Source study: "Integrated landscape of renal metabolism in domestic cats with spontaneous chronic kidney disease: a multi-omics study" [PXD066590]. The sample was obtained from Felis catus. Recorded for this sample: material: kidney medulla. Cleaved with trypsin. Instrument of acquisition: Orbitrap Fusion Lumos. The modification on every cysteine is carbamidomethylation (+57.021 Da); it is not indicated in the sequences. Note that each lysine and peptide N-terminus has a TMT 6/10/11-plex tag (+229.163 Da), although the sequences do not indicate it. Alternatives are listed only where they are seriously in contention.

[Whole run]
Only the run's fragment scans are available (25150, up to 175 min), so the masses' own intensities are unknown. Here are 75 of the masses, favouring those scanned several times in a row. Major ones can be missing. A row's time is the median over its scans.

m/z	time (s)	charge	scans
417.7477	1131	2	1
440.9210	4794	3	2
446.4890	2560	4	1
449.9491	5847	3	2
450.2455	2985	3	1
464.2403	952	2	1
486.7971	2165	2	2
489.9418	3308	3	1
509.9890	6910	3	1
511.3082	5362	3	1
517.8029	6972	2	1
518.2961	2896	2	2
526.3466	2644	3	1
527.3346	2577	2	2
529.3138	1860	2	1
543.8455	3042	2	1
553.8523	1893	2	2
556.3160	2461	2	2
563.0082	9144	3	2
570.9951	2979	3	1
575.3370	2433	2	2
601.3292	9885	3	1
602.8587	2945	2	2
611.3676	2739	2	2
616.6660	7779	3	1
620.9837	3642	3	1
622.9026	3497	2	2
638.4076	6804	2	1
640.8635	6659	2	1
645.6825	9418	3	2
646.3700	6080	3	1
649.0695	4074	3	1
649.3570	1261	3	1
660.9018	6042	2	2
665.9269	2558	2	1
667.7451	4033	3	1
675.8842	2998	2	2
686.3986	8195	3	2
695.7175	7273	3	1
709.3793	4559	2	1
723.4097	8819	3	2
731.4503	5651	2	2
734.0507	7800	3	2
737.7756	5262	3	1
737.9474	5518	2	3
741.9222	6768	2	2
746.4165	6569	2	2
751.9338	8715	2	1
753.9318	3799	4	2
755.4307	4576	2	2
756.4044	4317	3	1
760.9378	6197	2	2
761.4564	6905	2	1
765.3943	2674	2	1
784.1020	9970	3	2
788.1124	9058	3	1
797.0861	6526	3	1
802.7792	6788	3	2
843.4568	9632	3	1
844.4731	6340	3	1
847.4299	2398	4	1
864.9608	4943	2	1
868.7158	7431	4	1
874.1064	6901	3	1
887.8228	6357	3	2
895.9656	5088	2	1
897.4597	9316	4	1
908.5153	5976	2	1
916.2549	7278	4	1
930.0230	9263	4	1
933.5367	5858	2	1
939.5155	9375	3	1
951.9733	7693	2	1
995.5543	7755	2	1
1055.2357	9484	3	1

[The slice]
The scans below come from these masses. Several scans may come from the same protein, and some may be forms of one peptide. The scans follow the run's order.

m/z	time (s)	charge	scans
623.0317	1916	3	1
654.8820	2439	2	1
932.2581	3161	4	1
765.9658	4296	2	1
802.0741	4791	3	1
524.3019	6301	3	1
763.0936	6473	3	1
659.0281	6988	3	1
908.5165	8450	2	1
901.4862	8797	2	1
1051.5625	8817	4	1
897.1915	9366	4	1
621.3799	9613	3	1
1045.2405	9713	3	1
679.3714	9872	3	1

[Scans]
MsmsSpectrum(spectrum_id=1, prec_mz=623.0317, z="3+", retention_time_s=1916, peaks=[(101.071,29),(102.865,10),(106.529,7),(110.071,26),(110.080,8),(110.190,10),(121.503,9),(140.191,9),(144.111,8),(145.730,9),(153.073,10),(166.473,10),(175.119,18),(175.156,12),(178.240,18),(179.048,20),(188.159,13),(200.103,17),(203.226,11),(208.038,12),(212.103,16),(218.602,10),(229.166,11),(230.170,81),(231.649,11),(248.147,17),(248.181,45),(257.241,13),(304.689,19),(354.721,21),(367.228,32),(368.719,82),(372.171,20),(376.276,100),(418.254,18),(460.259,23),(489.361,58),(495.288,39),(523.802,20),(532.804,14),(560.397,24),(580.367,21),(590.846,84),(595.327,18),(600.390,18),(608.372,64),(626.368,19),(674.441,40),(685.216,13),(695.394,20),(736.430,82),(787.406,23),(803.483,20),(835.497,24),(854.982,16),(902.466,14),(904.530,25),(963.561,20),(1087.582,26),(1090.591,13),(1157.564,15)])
Marked peaks:
y1+	376.276
y2+	489.361
y3+	560.397
y4+	674.441
y5+	803.483
y6+	904.530
b1+	367.228
b2+	495.288
b2++	248.147
b3+	608.372
b3++	304.689
b4+	736.430
b4++	368.719
b5+	835.497
b5++	418.254
b6+	963.561
b7++	532.804
b7-H2O++	523.802
imm Q	101.071
imm H	110.071
intact tag	230.170
Top hit: HQLQVQTENALK, 99%
From: Early endosome antigen 1 (EEA1, A0ABI7XHW7)

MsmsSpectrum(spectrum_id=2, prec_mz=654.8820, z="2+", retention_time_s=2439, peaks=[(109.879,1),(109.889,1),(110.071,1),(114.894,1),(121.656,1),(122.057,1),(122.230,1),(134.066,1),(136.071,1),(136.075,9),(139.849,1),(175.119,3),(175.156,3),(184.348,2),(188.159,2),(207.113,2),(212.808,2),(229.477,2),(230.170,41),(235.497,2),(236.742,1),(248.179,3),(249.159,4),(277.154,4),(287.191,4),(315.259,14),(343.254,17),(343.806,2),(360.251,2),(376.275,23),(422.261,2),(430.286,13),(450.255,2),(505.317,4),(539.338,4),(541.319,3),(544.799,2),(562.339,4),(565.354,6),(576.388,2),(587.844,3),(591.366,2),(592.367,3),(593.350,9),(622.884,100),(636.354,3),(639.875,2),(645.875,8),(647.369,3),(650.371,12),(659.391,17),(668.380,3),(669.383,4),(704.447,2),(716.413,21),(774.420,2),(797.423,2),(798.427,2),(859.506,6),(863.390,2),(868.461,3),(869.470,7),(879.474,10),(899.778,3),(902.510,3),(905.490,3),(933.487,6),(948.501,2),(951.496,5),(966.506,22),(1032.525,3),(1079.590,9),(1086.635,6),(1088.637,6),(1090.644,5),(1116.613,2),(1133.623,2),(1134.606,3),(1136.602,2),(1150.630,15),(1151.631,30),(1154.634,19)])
Marked peaks:
y1+	376.275
y2+	505.317
y3+	562.339
y4+	659.391
y5+	716.413
y6+	879.474
y7+	966.506
b1+	343.254
b2+	430.286
b3+	593.350
b4+	650.371
b7+	933.487
y7-H2O+	948.501
a1+	315.259
a3+	565.354
a7+	905.490
prec-H2O++	645.875
imm Y	136.075
intact tag	230.170
Top hit: LSYGPGEK, 99%
From: Saccharopine dehydrogenase (NAD(+), L-glutamate-forming) (AASS, A0ABI7W0N0)

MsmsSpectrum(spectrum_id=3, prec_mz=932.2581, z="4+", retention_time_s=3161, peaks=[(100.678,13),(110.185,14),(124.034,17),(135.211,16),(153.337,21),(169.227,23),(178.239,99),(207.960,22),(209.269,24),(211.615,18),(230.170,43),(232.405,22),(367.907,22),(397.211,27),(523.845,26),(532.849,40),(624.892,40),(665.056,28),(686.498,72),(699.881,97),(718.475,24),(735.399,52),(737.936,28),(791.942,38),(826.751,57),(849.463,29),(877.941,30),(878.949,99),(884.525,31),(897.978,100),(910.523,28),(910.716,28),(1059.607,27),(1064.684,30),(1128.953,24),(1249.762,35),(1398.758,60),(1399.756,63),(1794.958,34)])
Marked peaks:
y11+	1398.758
y11++	699.881
y12++	735.399
y13++	791.942
y14++	849.463
y15+	1794.958
y15++	897.978
b2+	686.498
b6+	1064.684
b6++	532.849
b8++	624.892
b10++	737.936
y6-NH3+	884.525
b6-H2O++	523.845
int PDLA	397.211
intact tag	230.170
y11+ 13C	1399.756
Top hit: VKPPPSPSPEGPSSQPDLAPEEAAGSQRPK via the M+1 peak, 90%
From: A-kinase anchor protein 2 C-terminal domain-containing protein (PALM2AKAP2, A0ABI7WIE6)

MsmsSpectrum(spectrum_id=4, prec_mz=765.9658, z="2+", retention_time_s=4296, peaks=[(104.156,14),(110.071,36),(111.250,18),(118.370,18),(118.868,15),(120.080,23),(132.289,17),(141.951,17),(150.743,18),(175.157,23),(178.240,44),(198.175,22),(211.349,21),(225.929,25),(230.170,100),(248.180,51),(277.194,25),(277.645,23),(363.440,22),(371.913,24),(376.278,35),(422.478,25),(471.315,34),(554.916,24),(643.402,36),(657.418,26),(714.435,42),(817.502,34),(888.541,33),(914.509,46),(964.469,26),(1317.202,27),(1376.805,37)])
Marked peaks:
y1+	376.278
y5+	817.502
y6+	888.541
b2+	471.315
b4+	643.402
b5+	714.435
intact tag	230.170
Top hit: IQTAAAELQK, 99%
From: Early endosome antigen 1 (EEA1, A0ABI7XHW7)

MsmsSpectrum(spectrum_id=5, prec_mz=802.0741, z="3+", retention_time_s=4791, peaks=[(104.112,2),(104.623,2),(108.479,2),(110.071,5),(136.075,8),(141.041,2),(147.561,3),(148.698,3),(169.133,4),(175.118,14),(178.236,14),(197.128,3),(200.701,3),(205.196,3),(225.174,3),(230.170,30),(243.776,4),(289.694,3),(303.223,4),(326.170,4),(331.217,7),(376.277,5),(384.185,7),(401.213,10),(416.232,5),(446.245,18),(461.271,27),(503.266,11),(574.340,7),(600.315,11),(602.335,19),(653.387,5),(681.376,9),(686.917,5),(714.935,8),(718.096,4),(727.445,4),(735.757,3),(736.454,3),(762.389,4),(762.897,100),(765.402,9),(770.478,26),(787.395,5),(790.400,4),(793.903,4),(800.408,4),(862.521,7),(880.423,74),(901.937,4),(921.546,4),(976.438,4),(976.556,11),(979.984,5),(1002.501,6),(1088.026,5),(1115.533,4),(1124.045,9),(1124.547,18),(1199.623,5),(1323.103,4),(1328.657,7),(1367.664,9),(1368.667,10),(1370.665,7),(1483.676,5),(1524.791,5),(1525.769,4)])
Marked peaks:
y1+	175.118
y3+	401.213
y5++	461.271
y7+	1199.623
y7++	600.315
y8+	1328.657
y10+	1524.791
y10++	762.897
y12++	901.937
y14++	979.984
b1+	331.217
b2+	446.245
b3+	503.266
b4+	602.335
b5+	765.402
b6+	880.423
b11+	1483.676
b13++	1002.501
y3-NH3+	384.185
a1+	303.223
a4+	574.340
int PV-CO	169.133
int PV	197.128
int PVE	326.170
imm Y	136.075
intact tag	230.170
Top hit: TDGVYDPVEYDKYPER, 99%
From: Saccharopine dehydrogenase (NAD(+), L-glutamate-forming) (AASS, A0ABI7W0N0)

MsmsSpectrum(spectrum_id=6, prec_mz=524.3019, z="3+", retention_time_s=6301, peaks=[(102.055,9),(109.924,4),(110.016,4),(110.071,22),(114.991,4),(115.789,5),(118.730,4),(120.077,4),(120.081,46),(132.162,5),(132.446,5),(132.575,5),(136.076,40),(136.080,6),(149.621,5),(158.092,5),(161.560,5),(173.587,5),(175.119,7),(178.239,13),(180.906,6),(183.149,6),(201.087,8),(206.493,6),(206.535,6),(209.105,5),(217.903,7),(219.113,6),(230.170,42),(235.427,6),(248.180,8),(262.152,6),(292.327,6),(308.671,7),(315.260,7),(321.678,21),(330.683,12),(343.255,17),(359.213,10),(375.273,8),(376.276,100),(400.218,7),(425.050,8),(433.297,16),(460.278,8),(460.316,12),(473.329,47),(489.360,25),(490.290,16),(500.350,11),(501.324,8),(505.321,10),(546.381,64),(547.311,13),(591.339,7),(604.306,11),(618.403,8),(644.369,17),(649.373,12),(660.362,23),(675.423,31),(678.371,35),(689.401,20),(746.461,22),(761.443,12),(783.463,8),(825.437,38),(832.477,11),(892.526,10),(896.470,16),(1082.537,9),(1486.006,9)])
Marked peaks:
y1+	376.276
y2+	489.360
y3+	546.381
y4+	675.423
y5+	746.461
b1+	343.255
b2+	490.290
b3+	591.339
b4+	678.371
b5+	825.437
b6+	896.470
b8+	1082.537
b4-H2O+	660.362
b5-CH4SO+	761.443
b6-CH4SO+	832.477
a1+	315.260
int AE	201.087
int FA	219.113
imm E	102.055
imm F	120.081
intact tag	230.170
Top hit: LM(+15.99)TSFAEGLK, 99%
From: Apolipoprotein C-I (APOC1, P0DM82)

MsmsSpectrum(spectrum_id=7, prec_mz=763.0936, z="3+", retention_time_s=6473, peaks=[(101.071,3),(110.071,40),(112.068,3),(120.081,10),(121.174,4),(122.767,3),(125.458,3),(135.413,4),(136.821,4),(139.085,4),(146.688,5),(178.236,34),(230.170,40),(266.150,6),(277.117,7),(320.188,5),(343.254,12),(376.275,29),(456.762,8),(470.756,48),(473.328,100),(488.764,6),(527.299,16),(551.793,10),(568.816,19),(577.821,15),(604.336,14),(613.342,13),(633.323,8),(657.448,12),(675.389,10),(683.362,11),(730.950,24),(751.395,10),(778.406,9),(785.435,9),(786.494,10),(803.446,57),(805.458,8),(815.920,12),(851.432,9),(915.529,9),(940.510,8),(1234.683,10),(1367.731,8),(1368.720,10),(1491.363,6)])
Marked peaks:
y1+	376.275
y2+	473.328
y4+	657.448
y5+	786.494
y6+	915.529
y9+	1234.683
b1+	343.254
b5+	675.389
b6+	803.446
b7+	940.510
b7++	470.756
b8++	527.299
b9++	577.821
b10++	613.342
b12++	751.395
b13++	815.920
b14++	851.432
b6-H2O+	785.435
b9-H2O++	568.816
b10-H2O++	604.336
int FE	277.117
imm Q	101.071
imm H	110.071
imm F	120.081
intact tag	230.170
Top hit: ISASSQHLTAFEEAIPK, 99%
From: Aspartyl aminopeptidase (DNPEP, A0ABI7XXC0)

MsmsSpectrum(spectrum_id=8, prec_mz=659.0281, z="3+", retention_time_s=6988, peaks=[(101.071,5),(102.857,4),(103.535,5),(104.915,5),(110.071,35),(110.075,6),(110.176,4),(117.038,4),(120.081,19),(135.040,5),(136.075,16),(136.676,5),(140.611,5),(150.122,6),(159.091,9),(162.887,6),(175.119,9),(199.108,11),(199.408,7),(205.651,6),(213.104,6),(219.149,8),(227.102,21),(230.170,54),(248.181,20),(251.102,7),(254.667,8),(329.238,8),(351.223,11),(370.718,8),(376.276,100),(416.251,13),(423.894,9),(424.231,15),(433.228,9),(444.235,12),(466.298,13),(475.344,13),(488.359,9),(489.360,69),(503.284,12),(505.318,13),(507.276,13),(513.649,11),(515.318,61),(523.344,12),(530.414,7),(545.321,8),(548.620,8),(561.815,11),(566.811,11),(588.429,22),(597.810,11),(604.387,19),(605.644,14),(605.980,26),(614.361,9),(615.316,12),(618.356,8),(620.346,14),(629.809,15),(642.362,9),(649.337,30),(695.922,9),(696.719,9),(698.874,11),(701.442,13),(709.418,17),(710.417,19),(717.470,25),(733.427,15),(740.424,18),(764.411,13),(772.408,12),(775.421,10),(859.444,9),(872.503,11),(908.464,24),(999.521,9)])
Marked peaks: no ion series assigned
Top hit: unknown

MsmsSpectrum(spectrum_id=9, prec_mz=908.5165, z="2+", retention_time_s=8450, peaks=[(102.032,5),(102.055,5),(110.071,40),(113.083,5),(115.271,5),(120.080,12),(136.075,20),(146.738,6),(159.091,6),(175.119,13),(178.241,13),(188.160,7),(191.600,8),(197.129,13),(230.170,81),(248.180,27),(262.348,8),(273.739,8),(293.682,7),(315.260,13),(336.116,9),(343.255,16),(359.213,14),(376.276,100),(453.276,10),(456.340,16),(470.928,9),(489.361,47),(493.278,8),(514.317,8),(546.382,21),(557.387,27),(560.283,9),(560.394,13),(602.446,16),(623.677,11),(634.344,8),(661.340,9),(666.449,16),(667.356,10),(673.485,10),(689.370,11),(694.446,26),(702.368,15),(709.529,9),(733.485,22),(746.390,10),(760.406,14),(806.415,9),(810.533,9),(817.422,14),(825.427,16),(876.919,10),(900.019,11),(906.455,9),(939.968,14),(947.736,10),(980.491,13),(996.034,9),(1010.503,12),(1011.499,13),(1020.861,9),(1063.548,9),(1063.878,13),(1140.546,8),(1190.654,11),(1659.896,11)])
Marked peaks:
y1+	376.276
y2+	489.361
y3+	546.382
b1+	359.213
b4+	661.340
b5+	760.406
b7+	1010.503
b8-NH3+	1140.546
imm E	102.055
imm F	120.080
imm Y	136.075
intact tag	230.170
b7+ 13C	1011.499
Top hit: ESNTVYSFLGLK, 99%
From: SH3 domain binding glutamate rich protein like 2 (SH3BGRL2, A0ABI7Y875)

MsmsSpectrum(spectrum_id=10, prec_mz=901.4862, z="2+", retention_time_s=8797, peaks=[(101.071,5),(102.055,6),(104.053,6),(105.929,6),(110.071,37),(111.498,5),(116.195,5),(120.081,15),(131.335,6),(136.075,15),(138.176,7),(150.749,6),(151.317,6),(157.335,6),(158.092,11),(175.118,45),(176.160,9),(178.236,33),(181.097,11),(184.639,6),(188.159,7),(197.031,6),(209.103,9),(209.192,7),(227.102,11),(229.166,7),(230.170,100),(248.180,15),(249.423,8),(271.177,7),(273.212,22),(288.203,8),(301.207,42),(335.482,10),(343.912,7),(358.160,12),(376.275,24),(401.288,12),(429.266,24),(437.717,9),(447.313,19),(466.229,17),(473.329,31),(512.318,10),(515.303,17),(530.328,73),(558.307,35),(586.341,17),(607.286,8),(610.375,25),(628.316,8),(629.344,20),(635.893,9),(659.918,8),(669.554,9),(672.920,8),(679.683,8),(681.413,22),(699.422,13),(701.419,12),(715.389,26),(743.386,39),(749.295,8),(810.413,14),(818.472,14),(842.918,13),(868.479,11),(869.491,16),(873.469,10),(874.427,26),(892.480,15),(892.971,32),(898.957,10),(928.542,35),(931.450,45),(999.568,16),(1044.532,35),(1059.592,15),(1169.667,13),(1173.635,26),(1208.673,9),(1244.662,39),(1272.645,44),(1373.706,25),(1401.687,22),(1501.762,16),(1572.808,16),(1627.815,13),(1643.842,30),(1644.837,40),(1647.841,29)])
Marked peaks:
y1+	175.118
y2+	288.203
y3+	401.288
y4+	530.328
y8+	928.542
y9+	1059.592
y10+	1173.635
y11+	1244.662
y12+	1373.706
y13+	1501.762
b1+	301.207
b2+	429.266
b3+	558.307
b4+	629.344
b5+	743.386
b6+	874.427
b7+	931.450
b8+	1044.532
b10+	1272.645
b11+	1401.687
y1-NH3+	158.092
y2-NH3+	271.177
y4-H2O+	512.318
a1+	273.212
a5+	715.389
prec-H2O++	892.480
prec-NH3++	892.971
int LDE	358.160
imm Q	101.071
imm E	102.055
imm M	104.053
intact tag	230.170
Top hit: AQEANMGLLDEILR, 99%
From: Saccharopine dehydrogenase (NAD(+), L-glutamate-forming) (AASS, A0ABI7W0N0)

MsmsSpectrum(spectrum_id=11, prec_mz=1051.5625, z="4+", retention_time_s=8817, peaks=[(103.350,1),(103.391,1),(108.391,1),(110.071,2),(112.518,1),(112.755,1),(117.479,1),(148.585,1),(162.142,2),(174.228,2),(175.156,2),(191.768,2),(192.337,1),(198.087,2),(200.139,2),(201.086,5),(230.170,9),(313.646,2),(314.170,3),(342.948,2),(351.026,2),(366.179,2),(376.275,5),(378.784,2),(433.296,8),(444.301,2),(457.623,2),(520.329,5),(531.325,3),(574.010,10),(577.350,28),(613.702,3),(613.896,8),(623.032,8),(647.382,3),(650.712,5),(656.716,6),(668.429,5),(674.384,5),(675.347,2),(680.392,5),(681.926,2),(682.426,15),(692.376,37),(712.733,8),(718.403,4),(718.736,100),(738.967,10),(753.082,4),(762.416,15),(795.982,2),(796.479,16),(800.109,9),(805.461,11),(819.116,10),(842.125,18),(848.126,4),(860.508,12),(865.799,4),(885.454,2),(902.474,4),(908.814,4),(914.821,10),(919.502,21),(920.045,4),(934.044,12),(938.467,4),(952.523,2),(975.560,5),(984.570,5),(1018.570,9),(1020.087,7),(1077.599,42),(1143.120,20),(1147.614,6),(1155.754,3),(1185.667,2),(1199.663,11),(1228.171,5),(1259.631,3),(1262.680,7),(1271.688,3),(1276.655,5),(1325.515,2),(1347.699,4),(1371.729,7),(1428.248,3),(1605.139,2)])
Marked peaks:
y1+	376.275
y2+	433.296
y3+	520.329
y4+	577.350
y5+	692.376
y6+	805.461
y7+	919.502
y8+	1018.570
y9+	1147.614
y10+	1276.655
y11+	1347.699
b2+	444.301
b7+	1155.754
b8++	613.896
b9++	682.426
b10++	738.967
b11++	796.479
b11+++	531.325
b12++	860.508
b12+++	574.010
b13++	934.044
b13+++	623.032
b14++	984.570
b14+++	656.716
b15++	1020.087
b15+++	680.392
b16++	1077.599
b16+++	718.736
b17++	1143.120
b17+++	762.416
b18++	1199.663
b18+++	800.109
b19++	1228.171
b19+++	819.116
b20++	1271.688
b20+++	848.126
b22++	1371.729
b22+++	914.821
b23+++	952.523
y5-NH3+	675.347
y7-NH3+	902.474
y10-NH3+	1259.631
b14-H2O++	975.560
b20-H2O++	1262.680
int AE	201.086
int AEL	314.170
int HID	366.179
imm H	110.071
intact tag	230.170
Top hit: TIGTKPVAHIDQFTADMLGSAELAEEVNLN(+0.98)GSGK via the M+1 peak, 90%
From: T-complex protein 1 subunit delta (CCT4, A0ABI7VRY6)

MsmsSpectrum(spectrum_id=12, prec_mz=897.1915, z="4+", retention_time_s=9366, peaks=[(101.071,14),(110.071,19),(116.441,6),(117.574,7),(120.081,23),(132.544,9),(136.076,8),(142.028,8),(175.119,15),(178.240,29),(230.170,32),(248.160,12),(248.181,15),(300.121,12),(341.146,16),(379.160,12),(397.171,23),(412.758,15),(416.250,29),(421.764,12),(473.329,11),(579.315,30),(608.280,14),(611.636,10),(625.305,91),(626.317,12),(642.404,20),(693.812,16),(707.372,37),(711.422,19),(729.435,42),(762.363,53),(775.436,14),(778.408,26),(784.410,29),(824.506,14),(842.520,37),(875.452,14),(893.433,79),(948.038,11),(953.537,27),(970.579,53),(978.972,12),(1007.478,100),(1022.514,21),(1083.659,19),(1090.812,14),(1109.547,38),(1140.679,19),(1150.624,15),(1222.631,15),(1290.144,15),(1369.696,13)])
Marked peaks:
y1+	175.119
y5+	625.305
y6+	762.363
y7+	875.452
y8+	1022.514
y9+	1109.547
y10+	1222.631
y11+	1369.696
y16++	978.972
y22++	1290.144
b1+	416.250
b2+	579.315
b3+	707.372
b4+	778.408
b5+	893.433
b6+	1007.478
y5-NH3+	608.280
int PSD	300.121
int PPSD	397.171
imm Q	101.071
imm H	110.071
imm F	120.081
imm Y	136.076
intact tag	230.170
Top hit: WYQADNPPSDLLLTEDEFLSFLHPEHSR, 99%
From: 45 kDa calcium-binding protein (SDF4, A0ABI7Z9B6)

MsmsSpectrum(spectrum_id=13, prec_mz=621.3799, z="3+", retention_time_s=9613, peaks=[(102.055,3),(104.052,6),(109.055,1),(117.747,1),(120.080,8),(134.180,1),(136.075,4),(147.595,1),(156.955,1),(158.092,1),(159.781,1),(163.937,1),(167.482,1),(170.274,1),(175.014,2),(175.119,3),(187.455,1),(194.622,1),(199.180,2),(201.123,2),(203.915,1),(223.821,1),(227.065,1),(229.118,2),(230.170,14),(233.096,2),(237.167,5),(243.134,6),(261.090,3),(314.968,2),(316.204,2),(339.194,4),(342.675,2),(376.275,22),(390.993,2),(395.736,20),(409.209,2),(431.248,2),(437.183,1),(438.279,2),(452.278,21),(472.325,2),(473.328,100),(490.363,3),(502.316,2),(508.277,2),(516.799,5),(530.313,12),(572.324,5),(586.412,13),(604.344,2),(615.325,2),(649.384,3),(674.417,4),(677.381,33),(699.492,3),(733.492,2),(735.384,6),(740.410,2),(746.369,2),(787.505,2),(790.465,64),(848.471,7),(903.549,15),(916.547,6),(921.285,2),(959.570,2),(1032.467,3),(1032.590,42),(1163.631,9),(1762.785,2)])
Marked peaks:
y1+	376.275
y2+	473.328
y2++	237.167
y3+	586.412
y4+	699.492
y6+	959.570
b2+	431.248
b3+	530.313
b4+	677.381
b5+	790.465
b6+	903.549
b7+	1032.590
b8+	1163.631
a3+	502.316
a4+	649.384
int EM-CO	233.096
int IE	243.134
int EM	261.090
imm E	102.055
imm M	104.052
imm F	120.080
intact tag	230.170
Top hit: NSVFLIEMLLPK, 99%
From: Amine oxidase (AOC1, A0ABI7XRB1)

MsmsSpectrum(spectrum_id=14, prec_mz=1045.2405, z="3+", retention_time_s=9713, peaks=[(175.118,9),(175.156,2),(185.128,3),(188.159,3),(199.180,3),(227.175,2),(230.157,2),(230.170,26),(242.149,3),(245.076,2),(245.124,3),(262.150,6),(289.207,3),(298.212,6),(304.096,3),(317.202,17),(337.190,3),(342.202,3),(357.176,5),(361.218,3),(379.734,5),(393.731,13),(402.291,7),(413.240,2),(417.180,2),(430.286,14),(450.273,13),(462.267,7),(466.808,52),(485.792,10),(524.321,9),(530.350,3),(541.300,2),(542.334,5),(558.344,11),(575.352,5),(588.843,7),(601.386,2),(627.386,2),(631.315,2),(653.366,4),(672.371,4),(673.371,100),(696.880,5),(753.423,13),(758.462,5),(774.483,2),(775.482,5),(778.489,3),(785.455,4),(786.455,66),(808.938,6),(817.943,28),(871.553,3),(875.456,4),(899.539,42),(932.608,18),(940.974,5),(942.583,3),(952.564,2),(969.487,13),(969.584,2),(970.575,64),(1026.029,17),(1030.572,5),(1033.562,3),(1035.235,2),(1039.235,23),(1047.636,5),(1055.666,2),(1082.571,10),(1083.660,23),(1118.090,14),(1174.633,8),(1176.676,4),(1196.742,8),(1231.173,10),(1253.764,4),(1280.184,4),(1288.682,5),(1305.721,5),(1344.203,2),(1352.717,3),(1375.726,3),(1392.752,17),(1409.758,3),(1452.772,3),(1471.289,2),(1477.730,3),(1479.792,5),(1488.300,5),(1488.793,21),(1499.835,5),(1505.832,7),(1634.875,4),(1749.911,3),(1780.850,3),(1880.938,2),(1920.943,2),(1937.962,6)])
Marked peaks:
y1+	175.118
y2+	262.150
y3+	361.218
y4+	462.267
y5+	575.352
y6+	932.608
y6++	466.808
y7+	1047.636
y7++	524.321
y8+	1176.676
y8++	588.843
y9+	1305.721
y9++	653.366
y10+	1392.752
y10++	696.880
y11+	1505.832
y11++	753.423
y12+	1634.875
y12++	817.943
y13+	1749.911
y13++	875.456
y14+	1880.938
y14++	940.974
y15+	1937.962
y15++	969.487
y16++	1026.029
y17++	1082.571
y18++	1118.090
y19++	1174.633
y20++	1231.173
y21++	1288.682
y22++	1352.717
b1+	317.202
b2+	430.286
b3+	558.344
b4+	673.371
b5+	786.455
b6+	899.539
b7+	970.575
b8+	1083.660
b9+	1196.742
b10+	1253.764
b12+	1499.835
b19++	1280.184
y2-NH3+	245.124
y10-NH3+	1375.726
y12-H2O++	808.938
y15-NH3+	1920.943
y22-NH3++	1344.203
b7-H2O+	952.564
b23-H2O++	1471.289
a1+	289.207
a2+	402.291
a3+	530.350
a5+	758.462
a7+	942.583
a8+	1055.666
prec-H2O+++	1039.235
int IA	185.128
int II-CO	199.180
int II	227.175
int LQ	242.149
int DE	245.076
int IIA	298.212
int GMD	304.096
int DII	342.202
int LQD	357.176
int DIIA	413.240
int LGMD	417.180
intact tag	230.170
Top hit: SLQDIIAILGMDELSEEDKLTVSR, 99%
From: ATP synthase subunit beta (ATP5F1B, A0ABI7XJT4)

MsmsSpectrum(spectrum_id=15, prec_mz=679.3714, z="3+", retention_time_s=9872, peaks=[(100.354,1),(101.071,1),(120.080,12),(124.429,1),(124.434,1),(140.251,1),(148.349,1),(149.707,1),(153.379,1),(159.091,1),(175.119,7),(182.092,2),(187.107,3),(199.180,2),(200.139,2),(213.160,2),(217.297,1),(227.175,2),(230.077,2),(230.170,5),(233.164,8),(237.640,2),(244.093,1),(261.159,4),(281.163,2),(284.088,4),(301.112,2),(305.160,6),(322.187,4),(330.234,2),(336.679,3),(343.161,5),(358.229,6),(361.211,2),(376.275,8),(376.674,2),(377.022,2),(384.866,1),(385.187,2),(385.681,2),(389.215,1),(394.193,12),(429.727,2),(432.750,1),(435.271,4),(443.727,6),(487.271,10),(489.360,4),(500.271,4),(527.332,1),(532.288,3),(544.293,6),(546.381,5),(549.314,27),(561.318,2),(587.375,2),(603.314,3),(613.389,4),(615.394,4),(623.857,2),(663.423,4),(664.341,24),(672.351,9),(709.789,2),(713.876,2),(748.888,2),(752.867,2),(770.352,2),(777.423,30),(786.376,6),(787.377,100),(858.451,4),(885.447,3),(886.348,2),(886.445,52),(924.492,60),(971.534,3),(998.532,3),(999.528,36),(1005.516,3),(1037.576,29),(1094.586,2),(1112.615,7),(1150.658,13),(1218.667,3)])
Marked peaks:
y1+	175.119
y2+	322.187
y3+	435.271
y4+	549.314
y5+	664.341
y6+	777.423
y6++	389.215
y7+	924.492
y8+	1037.576
y9+	1150.658
b1+	358.229
b2+	487.271
b3+	544.293
b4+	672.351
b5+	787.377
b6+	886.445
b7+	999.528
b8+	1112.615
y2-NH3+	305.160
y4-NH3+	532.288
b5-NH3+	770.352
a1+	330.234
a6+	858.451
a7+	971.534
int LL-CO	199.180
int VL	213.160
int LL	227.175
int DN	230.077
int LF-CO	233.164
int QD	244.093
int LF	261.159
int GQD	301.112
int QDV	343.161
imm Q	101.071
imm F	120.080
intact tag	230.170
Top hit: QEGQDVLLFIDNIFR, 99%
From: ATP synthase subunit beta (ATP5F1B, A0ABI7XJT4)

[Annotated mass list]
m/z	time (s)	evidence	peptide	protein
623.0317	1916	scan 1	HQLQVQTENALK	EEA1
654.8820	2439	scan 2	LSYGPGEK	AASS
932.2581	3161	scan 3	VKPPPSPSPEGPSSQPDLAPEEAAGSQRPK via the M+1 peak	PALM2AKAP2
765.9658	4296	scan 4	IQTAAAELQK	EEA1
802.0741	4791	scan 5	TDGVYDPVEYDKYPER	AASS
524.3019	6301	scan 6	LM(+15.99)TSFAEGLK	APOC1
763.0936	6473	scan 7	ISASSQHLTAFEEAIPK	DNPEP
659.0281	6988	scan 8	no label	-
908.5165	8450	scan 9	ESNTVYSFLGLK	SH3BGRL2
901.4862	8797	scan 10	AQEANMGLLDEILR	AASS
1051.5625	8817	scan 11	TIGTKPVAHIDQFTADMLGSAELAEEVNLN(+0.98)GSGK via the M+1 peak	CCT4
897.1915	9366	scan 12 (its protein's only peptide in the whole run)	WYQADNPPSDLLLTEDEFLSFLHPEHSR	SDF4 (rests on one peptide)
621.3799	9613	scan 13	NSVFLIEMLLPK	AOC1
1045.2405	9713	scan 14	SLQDIIAILGMDELSEEDKLTVSR	ATP5F1B
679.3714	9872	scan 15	QEGQDVLLFIDNIFR	ATP5F1B

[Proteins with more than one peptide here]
- Scans 1 and 4: 2 peptides of Early endosome antigen 1 (EEA1, A0ABI7XHW7). These scans cover residues 841-850 and 906-917 of its 1418 residues.
- Scans 2, 5 and 10: 3 peptides of Saccharopine dehydrogenase (NAD(+), L-glutamate-forming) (AASS, A0ABI7W0N0). These scans cover residues 188-201, 348-363 and 899-906 of its 999 residues.
- Scans 14 and 15: 2 peptides of ATP synthase subunit beta (ATP5F1B, A0ABI7XJT4). These scans cover residues 296-310 and 433-456 of its 528 residues.